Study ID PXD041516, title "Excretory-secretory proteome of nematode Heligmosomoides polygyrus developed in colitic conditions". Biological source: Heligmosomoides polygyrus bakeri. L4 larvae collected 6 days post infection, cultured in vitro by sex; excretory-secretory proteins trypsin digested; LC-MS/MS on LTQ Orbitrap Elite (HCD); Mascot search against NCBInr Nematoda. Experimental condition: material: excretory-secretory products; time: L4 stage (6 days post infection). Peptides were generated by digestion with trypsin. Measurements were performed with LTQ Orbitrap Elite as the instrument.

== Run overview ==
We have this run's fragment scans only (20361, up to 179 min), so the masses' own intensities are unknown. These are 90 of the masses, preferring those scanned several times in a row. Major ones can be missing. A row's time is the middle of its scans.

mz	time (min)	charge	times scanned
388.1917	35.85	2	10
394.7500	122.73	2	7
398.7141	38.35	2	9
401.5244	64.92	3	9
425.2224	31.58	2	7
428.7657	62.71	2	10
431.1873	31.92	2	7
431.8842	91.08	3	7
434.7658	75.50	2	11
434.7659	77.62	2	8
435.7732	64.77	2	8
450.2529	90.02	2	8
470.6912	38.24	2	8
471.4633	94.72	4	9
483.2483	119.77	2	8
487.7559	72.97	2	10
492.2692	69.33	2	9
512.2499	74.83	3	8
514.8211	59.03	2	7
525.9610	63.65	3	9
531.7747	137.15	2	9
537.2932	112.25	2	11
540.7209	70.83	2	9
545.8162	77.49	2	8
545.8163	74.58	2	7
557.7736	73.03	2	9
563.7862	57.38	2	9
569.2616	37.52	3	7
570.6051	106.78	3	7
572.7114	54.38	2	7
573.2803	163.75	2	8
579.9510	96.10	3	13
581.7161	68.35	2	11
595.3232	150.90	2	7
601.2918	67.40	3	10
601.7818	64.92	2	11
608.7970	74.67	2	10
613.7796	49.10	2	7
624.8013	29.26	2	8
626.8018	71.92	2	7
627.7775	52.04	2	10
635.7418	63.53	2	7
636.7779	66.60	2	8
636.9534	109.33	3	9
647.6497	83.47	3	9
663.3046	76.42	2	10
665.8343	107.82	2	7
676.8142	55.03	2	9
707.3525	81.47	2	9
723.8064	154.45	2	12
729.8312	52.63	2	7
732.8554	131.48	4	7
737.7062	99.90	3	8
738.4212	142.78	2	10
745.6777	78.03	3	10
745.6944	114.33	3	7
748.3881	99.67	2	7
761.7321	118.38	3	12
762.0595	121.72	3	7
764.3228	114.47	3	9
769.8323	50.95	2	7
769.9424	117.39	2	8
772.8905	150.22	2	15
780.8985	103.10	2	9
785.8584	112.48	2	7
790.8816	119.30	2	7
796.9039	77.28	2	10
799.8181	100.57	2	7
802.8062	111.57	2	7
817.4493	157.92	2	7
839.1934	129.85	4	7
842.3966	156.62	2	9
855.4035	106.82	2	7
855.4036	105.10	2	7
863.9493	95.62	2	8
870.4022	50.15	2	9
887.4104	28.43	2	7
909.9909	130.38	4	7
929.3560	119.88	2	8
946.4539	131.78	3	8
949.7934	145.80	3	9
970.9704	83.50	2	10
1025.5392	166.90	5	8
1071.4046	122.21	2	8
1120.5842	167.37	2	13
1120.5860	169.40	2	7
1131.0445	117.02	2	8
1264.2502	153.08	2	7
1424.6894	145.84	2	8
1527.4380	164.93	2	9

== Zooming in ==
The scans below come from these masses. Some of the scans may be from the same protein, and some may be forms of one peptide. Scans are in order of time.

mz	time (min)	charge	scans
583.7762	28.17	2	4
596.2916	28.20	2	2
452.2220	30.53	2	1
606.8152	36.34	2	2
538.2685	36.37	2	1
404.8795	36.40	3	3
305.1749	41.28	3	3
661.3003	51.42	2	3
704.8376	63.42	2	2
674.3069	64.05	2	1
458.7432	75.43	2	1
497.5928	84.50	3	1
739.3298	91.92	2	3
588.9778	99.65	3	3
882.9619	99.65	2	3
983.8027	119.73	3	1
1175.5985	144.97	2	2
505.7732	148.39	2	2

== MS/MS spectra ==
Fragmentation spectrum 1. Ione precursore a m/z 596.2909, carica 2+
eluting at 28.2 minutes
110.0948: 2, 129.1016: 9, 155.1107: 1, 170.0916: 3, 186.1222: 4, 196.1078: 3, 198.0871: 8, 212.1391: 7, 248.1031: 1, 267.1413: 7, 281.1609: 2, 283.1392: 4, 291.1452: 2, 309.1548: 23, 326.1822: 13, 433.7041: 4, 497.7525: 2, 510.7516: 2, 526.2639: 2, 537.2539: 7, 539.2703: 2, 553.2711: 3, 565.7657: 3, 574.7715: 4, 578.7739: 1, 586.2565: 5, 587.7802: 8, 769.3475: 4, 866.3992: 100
Ranked matches:
#1 [Delta:H(2)C(2)]-NGKPSEYTGGR (prob. 75%)
#2 none of these (prob. 25%)
Source protein: protein disulfide-isomerase (HPBE_LOCUS6202, A0A183FHF8), if the peptide is right
Peak identities: 553.27 y5, 769.35 y7, 866.40 y8, 433.70 y8++, 497.75 y9++, 526.26 y10++, 198.09 b2, 326.18 b3, 309.15 b3-NH3, 170.09 a2, 587.78 precursor-NH3++, 186.12 internal-GK

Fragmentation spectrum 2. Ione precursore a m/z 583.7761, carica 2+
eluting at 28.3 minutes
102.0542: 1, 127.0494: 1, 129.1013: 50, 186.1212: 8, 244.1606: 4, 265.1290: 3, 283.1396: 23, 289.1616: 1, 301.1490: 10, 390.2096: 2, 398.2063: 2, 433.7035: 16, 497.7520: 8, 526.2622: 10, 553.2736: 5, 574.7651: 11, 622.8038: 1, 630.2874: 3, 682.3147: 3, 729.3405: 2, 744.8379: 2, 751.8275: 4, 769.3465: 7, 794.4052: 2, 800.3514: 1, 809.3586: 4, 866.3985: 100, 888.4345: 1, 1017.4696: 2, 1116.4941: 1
Ranked matches:
#1 N[Deamidated]GKPSEYTGGR (prob. 99%)
Source protein: protein disulfide-isomerase (HPBE_LOCUS6202, A0A183FHF8)
Peak identities: 289.16 y3, 390.21 y4, 553.27 y5, 682.31 y6, 769.35 y7, 866.40 y8, 433.70 y8++, 497.75 y9++, 526.26 y10++, 301.15 b3, 398.21 b4, 283.14 b3-H2O, 574.77 precursor-H2O++, 102.05 immonium E

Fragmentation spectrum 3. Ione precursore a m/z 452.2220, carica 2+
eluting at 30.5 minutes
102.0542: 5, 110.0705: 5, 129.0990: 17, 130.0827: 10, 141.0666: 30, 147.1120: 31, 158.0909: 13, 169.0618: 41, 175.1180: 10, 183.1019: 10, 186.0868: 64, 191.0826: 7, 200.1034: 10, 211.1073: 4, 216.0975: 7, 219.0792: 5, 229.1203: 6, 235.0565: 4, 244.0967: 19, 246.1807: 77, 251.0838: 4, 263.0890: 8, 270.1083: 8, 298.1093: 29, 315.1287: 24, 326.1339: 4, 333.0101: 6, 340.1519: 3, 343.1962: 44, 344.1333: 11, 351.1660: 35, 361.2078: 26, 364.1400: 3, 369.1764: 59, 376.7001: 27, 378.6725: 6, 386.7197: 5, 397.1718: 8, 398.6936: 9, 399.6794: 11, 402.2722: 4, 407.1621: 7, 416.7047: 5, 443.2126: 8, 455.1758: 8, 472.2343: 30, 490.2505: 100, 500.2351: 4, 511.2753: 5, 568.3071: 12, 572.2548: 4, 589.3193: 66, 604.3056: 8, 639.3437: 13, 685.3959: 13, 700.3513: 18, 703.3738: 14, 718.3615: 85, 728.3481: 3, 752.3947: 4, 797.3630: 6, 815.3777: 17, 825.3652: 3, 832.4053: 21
Ranked matches:
#1 ANEVEDVK (prob. 90%)
Source protein: protein disulfide-isomerase (HPBE_LOCUS6202, A0A183FHF8)
Peak identities: 147.11 y1, 246.18 y2, 361.21 y3, 490.25 y4, 589.32 y5, 718.36 y6, 832.41 y7, 416.70 y7++, 186.09 b2, 315.13 b3, 343.20 y3-H2O, 472.23 y4-H2O, 700.35 y6-H2O, 815.38 y7-NH3, 169.06 b2-NH3, 397.17 b4-NH3, 158.09 a2, 211.11 internal-EV-H2O, 229.12 internal-EV, 443.21 internal-VEDV, 102.05 immonium E

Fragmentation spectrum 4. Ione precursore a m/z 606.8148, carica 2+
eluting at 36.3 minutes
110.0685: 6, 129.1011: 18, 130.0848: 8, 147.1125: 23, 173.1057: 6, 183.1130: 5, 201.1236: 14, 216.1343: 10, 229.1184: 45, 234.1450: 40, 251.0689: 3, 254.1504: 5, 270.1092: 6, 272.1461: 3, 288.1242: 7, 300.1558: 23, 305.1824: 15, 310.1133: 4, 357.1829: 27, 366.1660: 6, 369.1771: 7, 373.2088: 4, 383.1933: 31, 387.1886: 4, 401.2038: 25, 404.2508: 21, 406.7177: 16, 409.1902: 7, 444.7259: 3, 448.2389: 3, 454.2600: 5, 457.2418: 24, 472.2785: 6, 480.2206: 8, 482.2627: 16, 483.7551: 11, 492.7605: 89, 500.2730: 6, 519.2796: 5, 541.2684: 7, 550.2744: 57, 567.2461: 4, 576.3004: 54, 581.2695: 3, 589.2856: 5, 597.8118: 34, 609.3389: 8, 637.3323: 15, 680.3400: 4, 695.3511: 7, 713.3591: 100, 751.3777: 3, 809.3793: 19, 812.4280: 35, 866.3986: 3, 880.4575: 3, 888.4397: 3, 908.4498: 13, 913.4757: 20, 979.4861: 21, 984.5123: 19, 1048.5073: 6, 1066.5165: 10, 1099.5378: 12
Ranked matches:
#1 LDATVHGDVASK (prob. 99%)
Source protein: protein disulfide-isomerase (HPBE_LOCUS6202, A0A183FHF8)
Peak identities: 147.11 y1, 234.15 y2, 305.18 y3, 404.25 y4, 519.28 y5, 576.30 y6, 713.36 y7, 357.18 y7++, 812.43 y8, 406.72 y8++, 913.48 y9, 457.24 y9++, 984.51 y10, 492.76 y10++, 1099.54 y11, 550.27 y11++, 229.12 b2, 300.16 b3, 401.20 b4, 500.27 b5, 637.33 b6, 809.38 b8, 908.45 b9, 979.49 b10, 1066.52 b11, 129.10 y1-H2O, 130.08 y1-NH3, 216.13 y2-H2O, 695.35 y7-H2O, 448.24 y9-H2O++, 483.76 y10-H2O++, 541.27 y11-H2O++, 383.19 b4-H2O, 482.26 b5-H2O, 1048.51 b11-H2O, 201.12 a2, 373.21 a4, 472.28 a5, 609.34 a6, 880.46 a9, 597.81 precursor-H2O++, 310.11 internal-HGD, 387.19 internal-DATV

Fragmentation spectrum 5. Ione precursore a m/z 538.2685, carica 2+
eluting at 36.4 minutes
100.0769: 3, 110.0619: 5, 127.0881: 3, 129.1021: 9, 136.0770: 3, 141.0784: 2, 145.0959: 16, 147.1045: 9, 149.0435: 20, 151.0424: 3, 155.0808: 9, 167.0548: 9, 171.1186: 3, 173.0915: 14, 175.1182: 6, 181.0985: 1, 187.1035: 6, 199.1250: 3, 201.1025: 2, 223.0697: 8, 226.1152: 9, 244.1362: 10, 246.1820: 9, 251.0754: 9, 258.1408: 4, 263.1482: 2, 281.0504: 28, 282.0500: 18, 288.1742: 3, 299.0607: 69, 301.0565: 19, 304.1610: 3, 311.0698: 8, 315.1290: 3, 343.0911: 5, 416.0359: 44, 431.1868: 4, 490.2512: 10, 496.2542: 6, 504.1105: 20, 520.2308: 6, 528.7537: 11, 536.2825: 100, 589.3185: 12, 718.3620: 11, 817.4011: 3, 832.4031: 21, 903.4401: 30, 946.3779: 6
Against scan 3, this peptide measures about 172.09 Da heavier. Shared peaks include that scan's y2, y4, y5, y6 and y7.
Ranked matches:
#1 ATANEVEDVK (prob. 99%)
Source protein: protein disulfide-isomerase (HPBE_LOCUS6202, A0A183FHF8)
Peak identities: 246.18 y2, 490.25 y4, 589.32 y5, 718.36 y6, 832.40 y7, 903.44 y8, 173.09 b2, 129.10 y1-H2O, 155.08 b2-H2O, 226.12 b3-H2O, 145.10 a2, 315.13 internal-ANE

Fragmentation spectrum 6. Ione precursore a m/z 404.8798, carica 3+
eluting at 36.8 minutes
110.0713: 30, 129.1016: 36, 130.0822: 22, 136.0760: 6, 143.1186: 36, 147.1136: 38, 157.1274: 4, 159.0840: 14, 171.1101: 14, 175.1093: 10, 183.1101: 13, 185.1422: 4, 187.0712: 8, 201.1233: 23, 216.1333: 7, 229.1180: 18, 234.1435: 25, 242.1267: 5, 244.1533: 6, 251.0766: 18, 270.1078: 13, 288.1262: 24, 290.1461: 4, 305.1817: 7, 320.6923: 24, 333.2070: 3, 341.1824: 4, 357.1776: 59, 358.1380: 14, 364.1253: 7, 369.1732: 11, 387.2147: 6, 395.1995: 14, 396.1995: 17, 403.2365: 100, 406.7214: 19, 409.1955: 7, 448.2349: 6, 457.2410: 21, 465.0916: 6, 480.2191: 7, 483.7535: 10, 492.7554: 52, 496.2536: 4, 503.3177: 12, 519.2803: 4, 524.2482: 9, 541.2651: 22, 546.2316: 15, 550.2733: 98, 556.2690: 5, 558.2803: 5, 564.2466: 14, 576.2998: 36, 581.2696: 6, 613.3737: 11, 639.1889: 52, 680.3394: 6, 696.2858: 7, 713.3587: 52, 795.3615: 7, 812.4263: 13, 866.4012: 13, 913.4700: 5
The same neutral mass as scan 4, at another charge. The peaks in common include that scan's y7, y7++, y8, y8++, y9, y9++, y10++ and y11++.
Ranked matches:
#1 LDATVHGDVASK (prob. 99%)
Source protein: protein disulfide-isomerase (HPBE_LOCUS6202, A0A183FHF8)
Peak identities: 147.11 y1, 234.14 y2, 305.18 y3, 519.28 y5, 576.30 y6, 713.36 y7, 357.18 y7++, 812.43 y8, 406.72 y8++, 913.47 y9, 457.24 y9++, 492.76 y10++, 550.27 y11++, 229.12 b2, 129.10 y1-H2O, 216.13 y2-H2O, 558.28 y6-H2O, 448.23 y9-H2O++, 483.75 y10-H2O++, 541.27 y11-H2O++, 201.12 a2, 187.07 internal-DA, 110.07 immonium H

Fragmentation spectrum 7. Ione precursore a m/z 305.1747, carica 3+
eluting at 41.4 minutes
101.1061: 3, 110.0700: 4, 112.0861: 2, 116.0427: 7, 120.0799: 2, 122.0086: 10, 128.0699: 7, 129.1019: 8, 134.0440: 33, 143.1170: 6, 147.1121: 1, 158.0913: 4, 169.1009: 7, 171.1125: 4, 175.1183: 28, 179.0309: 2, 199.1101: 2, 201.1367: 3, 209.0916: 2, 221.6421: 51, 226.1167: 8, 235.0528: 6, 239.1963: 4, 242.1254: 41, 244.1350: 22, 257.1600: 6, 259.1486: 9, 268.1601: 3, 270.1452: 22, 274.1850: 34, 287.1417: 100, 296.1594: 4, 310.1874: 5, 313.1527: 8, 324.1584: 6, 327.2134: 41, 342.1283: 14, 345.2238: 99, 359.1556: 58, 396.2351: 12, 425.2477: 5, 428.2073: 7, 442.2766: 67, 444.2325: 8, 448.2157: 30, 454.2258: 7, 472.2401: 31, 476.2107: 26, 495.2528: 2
Ranked matches:
#1 KDDLPAVR (prob. 99%)
Source protein: protein disulfide-isomerase (HPBE_LOCUS6202, A0A183FHF8)
Peak identities: 175.12 y1, 274.19 y2, 345.22 y3, 442.28 y4, 221.64 y4++, 359.16 b3, 472.24 b4, 158.09 y1-NH3, 257.16 y2-NH3, 327.21 y3-H2O, 425.25 y4-NH3, 226.12 b2-H2O, 342.13 b3-NH3, 454.23 b4-H2O, 101.11 a1, 143.12 internal-AV-CO, 171.11 internal-AV, 112.09 immonium R-NH3

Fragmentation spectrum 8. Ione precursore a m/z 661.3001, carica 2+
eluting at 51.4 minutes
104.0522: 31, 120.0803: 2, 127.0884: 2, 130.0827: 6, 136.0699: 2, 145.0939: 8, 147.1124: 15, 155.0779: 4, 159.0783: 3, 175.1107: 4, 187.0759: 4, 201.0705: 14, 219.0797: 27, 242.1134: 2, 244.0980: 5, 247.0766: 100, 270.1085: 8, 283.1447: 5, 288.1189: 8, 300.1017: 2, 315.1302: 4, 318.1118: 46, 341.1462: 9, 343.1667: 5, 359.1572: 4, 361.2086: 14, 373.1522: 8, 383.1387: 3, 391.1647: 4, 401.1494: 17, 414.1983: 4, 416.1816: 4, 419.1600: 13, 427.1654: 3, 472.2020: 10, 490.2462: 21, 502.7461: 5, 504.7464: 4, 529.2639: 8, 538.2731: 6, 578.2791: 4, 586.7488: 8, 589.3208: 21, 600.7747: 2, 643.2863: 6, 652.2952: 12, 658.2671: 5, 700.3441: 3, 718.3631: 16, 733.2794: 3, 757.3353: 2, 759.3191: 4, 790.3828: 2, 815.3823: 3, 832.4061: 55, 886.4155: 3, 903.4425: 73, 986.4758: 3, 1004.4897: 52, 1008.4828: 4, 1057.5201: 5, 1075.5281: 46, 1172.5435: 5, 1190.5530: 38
Against scan 5, the neutral mass is about 246.06 Da heavier. Shared peaks include scan 5's y4, y5, y6, y7 and y8. Shifted by that mass: scan 5's b2 to 419.16 (b4 here).
Ranked matches:
#1 MDATANEVEDVK (prob. 99%)
Source protein: protein disulfide-isomerase (HPBE_LOCUS6202, A0A183FHF8)
Peak identities: 147.11 y1, 361.21 y3, 490.25 y4, 589.32 y5, 718.36 y6, 832.41 y7, 903.44 y8, 1004.49 y9, 502.75 y9++, 1075.53 y10, 538.27 y10++, 1190.55 y11, 247.08 b2, 318.11 b3, 419.16 b4, 733.28 b7, 815.38 y7-NH3, 886.42 y8-NH3, 986.48 y9-H2O, 1057.52 y10-H2O, 529.26 y10-H2O++, 1172.54 y11-H2O, 300.10 b3-H2O, 401.15 b4-H2O, 219.08 a2, 391.16 a4, 652.30 precursor-H2O++, 270.11 internal-DAT-H2O, 288.12 internal-DAT, 315.13 internal-ANE, 359.16 internal-DATA, 414.20 internal-ANEV, 472.20 internal-NEVE, 104.05 immonium M

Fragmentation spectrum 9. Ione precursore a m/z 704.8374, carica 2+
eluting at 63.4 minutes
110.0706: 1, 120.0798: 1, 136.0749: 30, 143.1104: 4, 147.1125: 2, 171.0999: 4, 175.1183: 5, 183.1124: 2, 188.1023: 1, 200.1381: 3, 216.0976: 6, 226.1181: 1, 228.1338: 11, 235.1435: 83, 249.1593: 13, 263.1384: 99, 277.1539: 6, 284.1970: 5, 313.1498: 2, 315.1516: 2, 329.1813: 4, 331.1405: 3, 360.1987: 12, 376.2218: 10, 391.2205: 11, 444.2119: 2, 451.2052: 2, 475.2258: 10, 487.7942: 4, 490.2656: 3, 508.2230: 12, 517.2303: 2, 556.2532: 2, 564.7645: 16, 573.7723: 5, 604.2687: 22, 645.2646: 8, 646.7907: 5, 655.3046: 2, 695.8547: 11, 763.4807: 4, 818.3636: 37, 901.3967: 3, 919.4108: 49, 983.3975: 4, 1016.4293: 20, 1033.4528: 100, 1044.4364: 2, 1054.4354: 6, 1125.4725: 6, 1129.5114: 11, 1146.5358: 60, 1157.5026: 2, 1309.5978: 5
Ranked matches:
#1 VYINTDVEDNAR (prob. 99%)
Source protein: protein disulfide-isomerase (HPBE_LOCUS6202, A0A183FHF8)
Peak identities: 175.12 y1, 360.20 y3, 475.23 y4, 604.27 y5, 818.36 y7, 919.41 y8, 1033.45 y9, 517.23 y9++, 1146.54 y10, 573.77 y10++, 1309.60 y11, 655.30 y11++, 263.14 b2, 376.22 b3, 490.27 b4, 901.40 y8-H2O, 451.21 y8-H2O++, 1016.43 y9-NH3, 508.22 y9-H2O++, 1129.51 y10-NH3, 564.76 y10-H2O++, 646.79 y11-NH3++, 235.14 a2, 188.10 internal-NT-CO, 200.14 internal-IN-CO, 216.10 internal-NT, 228.13 internal-IN, 249.16 internal-YI-CO, 277.15 internal-YI, 329.18 internal-INT, 444.21 internal-INTD, 136.07 immonium Y

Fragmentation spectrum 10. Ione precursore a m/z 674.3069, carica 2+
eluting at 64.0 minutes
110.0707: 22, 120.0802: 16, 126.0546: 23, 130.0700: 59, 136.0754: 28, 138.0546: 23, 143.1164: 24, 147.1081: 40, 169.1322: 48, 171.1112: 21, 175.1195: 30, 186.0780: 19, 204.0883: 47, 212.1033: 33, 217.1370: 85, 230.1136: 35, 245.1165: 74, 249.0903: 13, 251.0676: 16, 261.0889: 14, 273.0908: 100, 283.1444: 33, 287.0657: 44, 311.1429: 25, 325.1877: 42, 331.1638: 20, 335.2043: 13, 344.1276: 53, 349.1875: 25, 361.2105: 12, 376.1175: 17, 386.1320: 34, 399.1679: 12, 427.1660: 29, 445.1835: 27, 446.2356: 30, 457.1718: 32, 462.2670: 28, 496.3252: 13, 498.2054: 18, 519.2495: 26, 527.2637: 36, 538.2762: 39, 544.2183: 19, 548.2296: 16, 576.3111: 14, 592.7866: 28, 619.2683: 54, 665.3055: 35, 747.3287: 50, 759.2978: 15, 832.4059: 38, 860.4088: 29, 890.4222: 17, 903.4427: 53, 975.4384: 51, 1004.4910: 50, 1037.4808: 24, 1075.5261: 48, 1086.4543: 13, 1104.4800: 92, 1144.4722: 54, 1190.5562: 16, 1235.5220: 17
Compared with scan 8, this peptide measures about 26.01 Da heavier. The peaks in common include scan 8's y3, y7, y8, y9, y10 and y11. Moved by the same mass: scan 8's b2 to 273.09, b3 to 344.13, b7 to 759.30.
Ranked matches:
#1 [Delta:H(2)C(2)]-MDATANEVEDVK (prob. 90%)
Source protein: protein disulfide-isomerase (HPBE_LOCUS6202, A0A183FHF8)
Peak identities: 361.21 y3, 832.41 y7, 903.44 y8, 1004.49 y9, 1075.53 y10, 1190.56 y11, 273.09 b2, 344.13 b3, 759.30 b7, 427.17 b4-H2O, 498.21 b5-H2O, 130.07 a1, 665.31 precursor-H2O++

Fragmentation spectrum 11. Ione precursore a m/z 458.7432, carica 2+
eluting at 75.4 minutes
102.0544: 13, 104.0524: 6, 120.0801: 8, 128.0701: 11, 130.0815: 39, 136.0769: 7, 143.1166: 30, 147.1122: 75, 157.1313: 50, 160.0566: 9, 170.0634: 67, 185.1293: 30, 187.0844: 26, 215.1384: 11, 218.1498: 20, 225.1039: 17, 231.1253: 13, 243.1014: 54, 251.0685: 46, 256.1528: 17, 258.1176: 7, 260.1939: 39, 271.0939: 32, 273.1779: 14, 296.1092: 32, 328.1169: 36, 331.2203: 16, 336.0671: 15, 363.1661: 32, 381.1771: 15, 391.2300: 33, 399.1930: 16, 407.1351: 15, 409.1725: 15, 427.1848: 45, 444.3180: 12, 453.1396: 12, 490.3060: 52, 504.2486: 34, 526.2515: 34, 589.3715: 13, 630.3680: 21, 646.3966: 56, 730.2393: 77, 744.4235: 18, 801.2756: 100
Ranked matches:
#1 [Delta:H(2)C(2)]-EDGVVMLK (prob. 90%)
Source protein: protein disulfide-isomerase (HPBE_LOCUS6202, A0A183FHF8)
Peak identities: 147.11 y1, 260.19 y2, 391.23 y3, 490.31 y4, 589.37 y5, 646.40 y6, 271.09 b2, 328.12 b3, 427.18 b4, 526.25 b5, 409.17 b4-H2O, 128.07 a1, 243.10 a2, 102.05 immonium E, 104.05 immonium M

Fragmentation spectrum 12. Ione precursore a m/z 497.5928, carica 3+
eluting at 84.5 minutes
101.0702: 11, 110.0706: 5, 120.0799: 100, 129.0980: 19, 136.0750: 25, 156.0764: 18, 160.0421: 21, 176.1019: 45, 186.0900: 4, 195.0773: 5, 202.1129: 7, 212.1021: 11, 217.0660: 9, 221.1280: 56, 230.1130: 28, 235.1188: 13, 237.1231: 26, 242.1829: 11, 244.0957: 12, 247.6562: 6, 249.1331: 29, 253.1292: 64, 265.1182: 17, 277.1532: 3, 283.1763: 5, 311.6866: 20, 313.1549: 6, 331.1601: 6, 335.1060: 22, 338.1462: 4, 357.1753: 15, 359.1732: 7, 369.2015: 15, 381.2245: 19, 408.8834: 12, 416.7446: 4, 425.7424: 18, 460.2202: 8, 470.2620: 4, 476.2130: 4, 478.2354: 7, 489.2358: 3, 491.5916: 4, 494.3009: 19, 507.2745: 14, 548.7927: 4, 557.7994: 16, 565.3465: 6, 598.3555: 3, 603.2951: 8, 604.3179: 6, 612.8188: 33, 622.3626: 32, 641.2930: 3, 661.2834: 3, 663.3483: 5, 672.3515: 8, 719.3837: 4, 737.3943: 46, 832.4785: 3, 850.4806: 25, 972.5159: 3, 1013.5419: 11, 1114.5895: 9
Ranked matches:
#1 FTQTYLDGALKPH (prob. 99%)
Source protein: protein disulfide-isomerase (HPBE_LOCUS6202, A0A183FHF8)
Peak identities: 156.08 y1, 253.13 y2, 381.22 y3, 247.66 y4++, 565.35 y5, 283.18 y5++, 622.36 y6, 311.69 y6++, 737.39 y7, 369.20 y7++, 850.48 y8, 425.74 y8++, 1013.54 y9, 507.27 y9++, 1114.59 y10, 557.80 y10++, 672.35 y12++, 641.29 b5, 235.12 y2-H2O, 719.38 y7-H2O, 548.79 y10-H2O++, 612.82 y11-H2O++, 663.35 y12-H2O++, 359.17 b3-H2O, 460.22 b4-H2O, 221.13 a2, 491.59 precursor-H2O+++, 212.10 internal-TQ-H2O, 230.11 internal-TQ, 237.12 internal-TY-CO, 265.12 internal-TY, 277.15 internal-YL, 331.16 internal-TQT, 357.18 internal-LDGA, 101.07 immonium Q, 110.07 immonium H, 120.08 immonium F, 136.08 immonium Y

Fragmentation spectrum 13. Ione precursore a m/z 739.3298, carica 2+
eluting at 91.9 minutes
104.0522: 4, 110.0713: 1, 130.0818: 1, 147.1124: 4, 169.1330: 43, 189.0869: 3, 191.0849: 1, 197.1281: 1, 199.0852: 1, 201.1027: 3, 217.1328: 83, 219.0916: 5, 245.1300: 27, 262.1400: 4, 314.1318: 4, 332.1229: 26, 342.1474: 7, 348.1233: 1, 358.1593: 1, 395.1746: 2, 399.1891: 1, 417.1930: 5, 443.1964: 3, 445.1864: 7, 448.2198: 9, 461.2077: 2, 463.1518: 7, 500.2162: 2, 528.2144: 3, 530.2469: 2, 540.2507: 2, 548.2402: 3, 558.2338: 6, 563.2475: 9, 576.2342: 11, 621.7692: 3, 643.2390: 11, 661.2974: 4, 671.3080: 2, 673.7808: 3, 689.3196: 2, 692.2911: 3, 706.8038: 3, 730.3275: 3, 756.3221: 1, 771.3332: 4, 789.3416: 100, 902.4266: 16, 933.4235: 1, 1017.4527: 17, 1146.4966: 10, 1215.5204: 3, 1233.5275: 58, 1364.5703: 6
Ranked matches:
#1 LMSEDIPEDWDK (prob. 99%)
Source protein: protein disulfide-isomerase (HPBE_LOCUS6202, A0A183FHF8)
Peak identities: 147.11 y1, 262.14 y2, 448.22 y3, 563.25 y4, 692.29 y5, 789.34 y6, 395.17 y6++, 902.43 y7, 1017.45 y8, 1146.50 y9, 1233.53 y10, 1364.57 y11, 245.13 b2, 461.21 b4, 576.23 b5, 689.32 b6, 771.33 y6-H2O, 1215.52 y10-H2O, 673.78 y11-H2O++, 443.20 b4-H2O, 671.31 b6-H2O, 548.24 a5, 730.33 precursor-H2O++, 348.12 internal-MSE, 358.16 internal-EDI, 463.15 internal-MSED, 643.24 internal-PEDWD, 104.05 immonium M

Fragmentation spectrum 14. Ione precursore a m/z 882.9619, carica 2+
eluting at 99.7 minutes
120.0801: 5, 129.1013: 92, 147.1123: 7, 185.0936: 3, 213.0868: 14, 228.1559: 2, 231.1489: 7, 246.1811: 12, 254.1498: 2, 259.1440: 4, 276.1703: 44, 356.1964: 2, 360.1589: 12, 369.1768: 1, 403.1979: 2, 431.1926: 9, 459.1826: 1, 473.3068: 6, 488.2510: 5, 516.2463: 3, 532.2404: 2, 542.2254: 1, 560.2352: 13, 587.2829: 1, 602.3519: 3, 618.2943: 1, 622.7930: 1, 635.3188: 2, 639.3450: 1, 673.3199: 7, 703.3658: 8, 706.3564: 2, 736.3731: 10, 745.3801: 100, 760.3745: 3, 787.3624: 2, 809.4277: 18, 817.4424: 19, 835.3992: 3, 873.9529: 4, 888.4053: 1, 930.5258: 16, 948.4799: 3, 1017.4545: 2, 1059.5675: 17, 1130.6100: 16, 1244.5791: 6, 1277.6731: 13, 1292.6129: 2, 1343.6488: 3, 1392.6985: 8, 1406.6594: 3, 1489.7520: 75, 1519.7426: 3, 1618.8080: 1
Ranked matches:
#1 FKPDFAEINTENIVK (prob. 99%)
Source protein: protein disulfide-isomerase (HPBE_LOCUS6202, A0A183FHF8)
Peak identities: 147.11 y1, 246.18 y2, 473.31 y4, 602.35 y5, 817.44 y7, 930.53 y8, 1059.57 y9, 1130.61 y10, 1277.67 y11, 639.35 y11++, 1392.70 y12, 1489.75 y13, 745.38 y13++, 809.43 y14++, 276.17 b2, 488.25 b4, 635.32 b5, 706.36 b6, 835.40 b7, 948.48 b8, 1292.61 b11, 1406.66 b12, 1519.74 b13, 760.37 b13++, 1618.81 b14, 129.10 y1-H2O, 736.37 y13-H2O++, 259.14 b2-NH3, 356.20 b3-NH3, 618.29 b5-NH3, 873.95 precursor-H2O++, 185.09 internal-PD-CO, 213.09 internal-PD, 431.19 internal-PDFA, 459.18 internal-NTEN, 560.24 internal-PDFAE, 673.32 internal-PDFAEI, 120.08 immonium F

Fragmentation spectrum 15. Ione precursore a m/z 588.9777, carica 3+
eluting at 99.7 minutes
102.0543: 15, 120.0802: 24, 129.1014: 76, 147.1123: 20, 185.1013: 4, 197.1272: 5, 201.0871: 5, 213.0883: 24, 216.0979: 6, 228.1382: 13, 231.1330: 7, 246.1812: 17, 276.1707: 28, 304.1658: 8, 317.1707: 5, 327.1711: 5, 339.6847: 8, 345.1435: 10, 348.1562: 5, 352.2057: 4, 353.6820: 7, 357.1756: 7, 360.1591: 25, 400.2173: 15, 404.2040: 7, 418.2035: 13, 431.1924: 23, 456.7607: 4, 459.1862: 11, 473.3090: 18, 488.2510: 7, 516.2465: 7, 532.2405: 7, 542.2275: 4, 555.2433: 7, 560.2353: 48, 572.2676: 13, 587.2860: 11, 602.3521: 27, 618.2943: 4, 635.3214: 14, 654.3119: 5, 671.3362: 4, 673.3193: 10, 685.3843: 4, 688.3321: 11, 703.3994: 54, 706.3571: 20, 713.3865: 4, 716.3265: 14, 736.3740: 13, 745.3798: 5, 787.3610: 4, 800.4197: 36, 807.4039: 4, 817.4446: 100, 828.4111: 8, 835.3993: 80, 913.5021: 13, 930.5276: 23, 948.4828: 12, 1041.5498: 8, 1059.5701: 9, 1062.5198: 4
The same neutral mass as scan 14, in a different charge state and at about the same time. Recurring here: scan 14's y1, y2, y4, y5, y7, y8, y9 and y13++.
Ranked matches:
#1 FKPDFAEINTENIVK (prob. 99%)
Source protein: protein disulfide-isomerase (HPBE_LOCUS6202, A0A183FHF8)
Peak identities: 147.11 y1, 246.18 y2, 473.31 y4, 602.35 y5, 703.40 y6, 352.21 y6++, 817.44 y7, 930.53 y8, 1059.57 y9, 745.38 y13++, 276.17 b2, 488.25 b4, 635.32 b5, 706.36 b6, 353.68 b6++, 835.40 b7, 418.20 b7++, 948.48 b8, 1062.52 b9, 129.10 y1-H2O, 685.38 y6-H2O, 800.42 y7-NH3, 400.22 y7-H2O++, 913.50 y8-NH3, 456.76 y8-H2O++, 1041.55 y9-H2O, 736.37 y13-H2O++, 618.29 b5-NH3, 807.40 a7, 201.09 internal-AE, 213.09 internal-PD, 216.10 internal-NT, 345.14 internal-NTE, 348.16 internal-FAE, 357.18 internal-EIN, 431.19 internal-PDFA, 459.19 internal-NTEN, 560.24 internal-PDFAE, 673.32 internal-PDFAEI, 102.05 immonium E, 120.08 immonium F

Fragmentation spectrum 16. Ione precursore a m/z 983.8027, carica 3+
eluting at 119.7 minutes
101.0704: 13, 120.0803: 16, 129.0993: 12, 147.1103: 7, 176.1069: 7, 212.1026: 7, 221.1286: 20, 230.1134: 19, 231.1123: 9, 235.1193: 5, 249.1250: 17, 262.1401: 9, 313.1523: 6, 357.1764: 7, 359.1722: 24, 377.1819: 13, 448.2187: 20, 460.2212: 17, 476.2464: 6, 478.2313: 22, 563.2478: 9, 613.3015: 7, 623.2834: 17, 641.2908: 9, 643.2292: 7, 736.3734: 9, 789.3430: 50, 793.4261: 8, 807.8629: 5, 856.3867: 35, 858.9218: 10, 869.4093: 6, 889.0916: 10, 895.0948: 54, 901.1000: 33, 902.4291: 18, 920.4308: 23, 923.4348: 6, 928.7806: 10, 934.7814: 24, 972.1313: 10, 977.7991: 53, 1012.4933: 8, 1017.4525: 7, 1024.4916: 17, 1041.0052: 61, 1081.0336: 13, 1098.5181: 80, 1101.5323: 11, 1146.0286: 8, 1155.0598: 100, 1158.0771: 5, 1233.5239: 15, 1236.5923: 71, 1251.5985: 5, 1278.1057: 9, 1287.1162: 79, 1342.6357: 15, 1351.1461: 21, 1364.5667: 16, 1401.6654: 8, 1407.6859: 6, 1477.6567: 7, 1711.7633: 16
Against scan 12, this peptide measures about 1458.63 Da heavier. Shared peaks include scan 12's b5. Moved by the same mass, divided by the ion's charge: that scan's y2 to 1711.76 (y14 here), y5++ to 1012.49 (y17++ here), y6++ to 1041.01 (y18++ here), y7++ to 1098.52 (y19++ here), y8++ to 1155.06 (y20++ here).
Ranked matches:
#1 FTQTYLDGALKPHLMSEDIPEDWDK (prob. 99%)
Source protein: protein disulfide-isomerase (HPBE_LOCUS6202, A0A183FHF8)
Peak identities: 147.11 y1, 262.14 y2, 448.22 y3, 563.25 y4, 789.34 y6, 902.43 y7, 1017.45 y8, 1233.52 y10, 1364.57 y11, 1477.66 y12, 807.86 y13++, 1711.76 y14, 856.39 y14++, 920.43 y15++, 1012.49 y17++, 1041.01 y18++, 1098.52 y19++, 1155.06 y20++, 1236.59 y21++, 1287.12 y22++, 1351.15 y23++, 901.10 y23+++, 1401.67 y24++, 934.78 y24+++, 249.13 b2, 377.18 b3, 478.23 b4, 641.29 b5, 869.41 b7, 793.43 b14++, 1024.49 b18++, 1081.03 b19++, 1251.60 b22++, 1278.11 y22-H2O++, 1342.64 y23-NH3++, 231.11 b2-H2O, 359.17 b3-H2O, 460.22 b4-H2O, 623.28 b5-H2O, 736.37 b6-H2O, 221.13 a2, 613.30 a5, 977.80 precursor-H2O+++, 212.10 internal-TQ-H2O, 230.11 internal-TQ, 235.12 internal-PH, 357.18 internal-LDGA, 101.07 immonium Q, 120.08 immonium F

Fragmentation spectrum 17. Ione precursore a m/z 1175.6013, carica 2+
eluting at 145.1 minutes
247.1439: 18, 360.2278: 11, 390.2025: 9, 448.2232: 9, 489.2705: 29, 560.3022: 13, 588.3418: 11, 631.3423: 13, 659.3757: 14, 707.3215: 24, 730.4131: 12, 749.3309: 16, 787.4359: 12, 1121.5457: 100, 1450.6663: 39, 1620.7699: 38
Ranked matches:
#1 VFLEVAAGIDDVPFGISSEDAAK (prob. 90%)
Source protein: protein disulfide-isomerase (HPBE_LOCUS6202, A0A183FHF8)
Peak identities: 707.32 y7, 1121.55 y11, 1450.67 y14, 1620.77 y16, 247.14 b2, 360.23 b3, 489.27 b4, 588.34 b5, 659.38 b6, 730.41 b7, 787.44 b8, 390.20 internal-FLE

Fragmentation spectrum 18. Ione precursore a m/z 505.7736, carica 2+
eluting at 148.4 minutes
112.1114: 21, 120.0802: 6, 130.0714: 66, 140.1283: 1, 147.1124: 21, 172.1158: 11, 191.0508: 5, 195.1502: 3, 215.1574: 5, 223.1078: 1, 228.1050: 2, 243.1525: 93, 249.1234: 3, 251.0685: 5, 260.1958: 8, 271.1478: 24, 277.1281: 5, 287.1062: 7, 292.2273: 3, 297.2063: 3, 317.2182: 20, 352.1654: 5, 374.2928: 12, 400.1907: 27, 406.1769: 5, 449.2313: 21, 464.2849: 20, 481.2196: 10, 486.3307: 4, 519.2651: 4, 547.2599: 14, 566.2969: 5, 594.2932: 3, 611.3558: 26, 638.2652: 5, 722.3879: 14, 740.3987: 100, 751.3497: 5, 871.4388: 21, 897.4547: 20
Ranked matches:
#1 [Delta:H(2)C(2)]-IMEFFGLK (prob. 80%)
#2 none of these (prob. 20%)
Source protein: protein disulfide-isomerase (HPBE_LOCUS6202, A0A183FHF8), if the peptide is right
Peak identities: 147.11 y1, 260.20 y2, 317.22 y3, 464.28 y4, 611.36 y5, 740.40 y6, 871.44 y7, 271.15 b2, 400.19 b3, 547.26 b4, 751.35 b6, 722.39 y6-H2O, 112.11 a1, 243.15 a2, 519.27 a4, 352.17 internal-FFG, 120.08 immonium F

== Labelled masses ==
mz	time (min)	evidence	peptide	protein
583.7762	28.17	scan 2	N[Deamidated]GKPSEYTGGR	protein disulfide-isomerase (A0A183FHF8)
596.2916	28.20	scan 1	[Delta:H(2)C(2)]-NGKPSEYTGGR (uncertain)	protein disulfide-isomerase (A0A183FHF8), if the peptide is right
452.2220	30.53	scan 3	ANEVEDVK	protein disulfide-isomerase (A0A183FHF8)
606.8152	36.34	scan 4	LDATVHGDVASK	protein disulfide-isomerase (A0A183FHF8)
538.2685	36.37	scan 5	ATANEVEDVK	protein disulfide-isomerase (A0A183FHF8)
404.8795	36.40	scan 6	LDATVHGDVASK	protein disulfide-isomerase (A0A183FHF8)
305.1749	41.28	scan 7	KDDLPAVR	protein disulfide-isomerase (A0A183FHF8)
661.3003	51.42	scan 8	MDATANEVEDVK	protein disulfide-isomerase (A0A183FHF8)
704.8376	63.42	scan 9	VYINTDVEDNAR	protein disulfide-isomerase (A0A183FHF8)
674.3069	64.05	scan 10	[Delta:H(2)C(2)]-MDATANEVEDVK	protein disulfide-isomerase (A0A183FHF8)
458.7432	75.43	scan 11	[Delta:H(2)C(2)]-EDGVVMLK	protein disulfide-isomerase (A0A183FHF8)
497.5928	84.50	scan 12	FTQTYLDGALKPH	protein disulfide-isomerase (A0A183FHF8)
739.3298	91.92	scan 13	LMSEDIPEDWDK	protein disulfide-isomerase (A0A183FHF8)
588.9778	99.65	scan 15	FKPDFAEINTENIVK	protein disulfide-isomerase (A0A183FHF8)
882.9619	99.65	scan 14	FKPDFAEINTENIVK	protein disulfide-isomerase (A0A183FHF8)
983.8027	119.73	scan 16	FTQTYLDGALKPHLMSEDIPEDWDK	protein disulfide-isomerase (A0A183FHF8)
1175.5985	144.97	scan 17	VFLEVAAGIDDVPFGISSEDAAK	protein disulfide-isomerase (A0A183FHF8)
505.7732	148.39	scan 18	[Delta:H(2)C(2)]-IMEFFGLK (uncertain)	protein disulfide-isomerase (A0A183FHF8), if the peptide is right

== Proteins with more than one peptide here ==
- Scans 2, 3, 4, 5, 6, 7, 8, 9, 10, 11, 12, 13, 14, 15, 16 and 17: 13 peptides of protein disulfide-isomerase (HPBE_LOCUS6202, A0A183FHF8). These scans cover residues 81-92, 106-116, 207-229, 236-243, 325-336, 345-352, 363-402 and 461-472 of its 533 residues. Scans 1 and 18 may belong here too.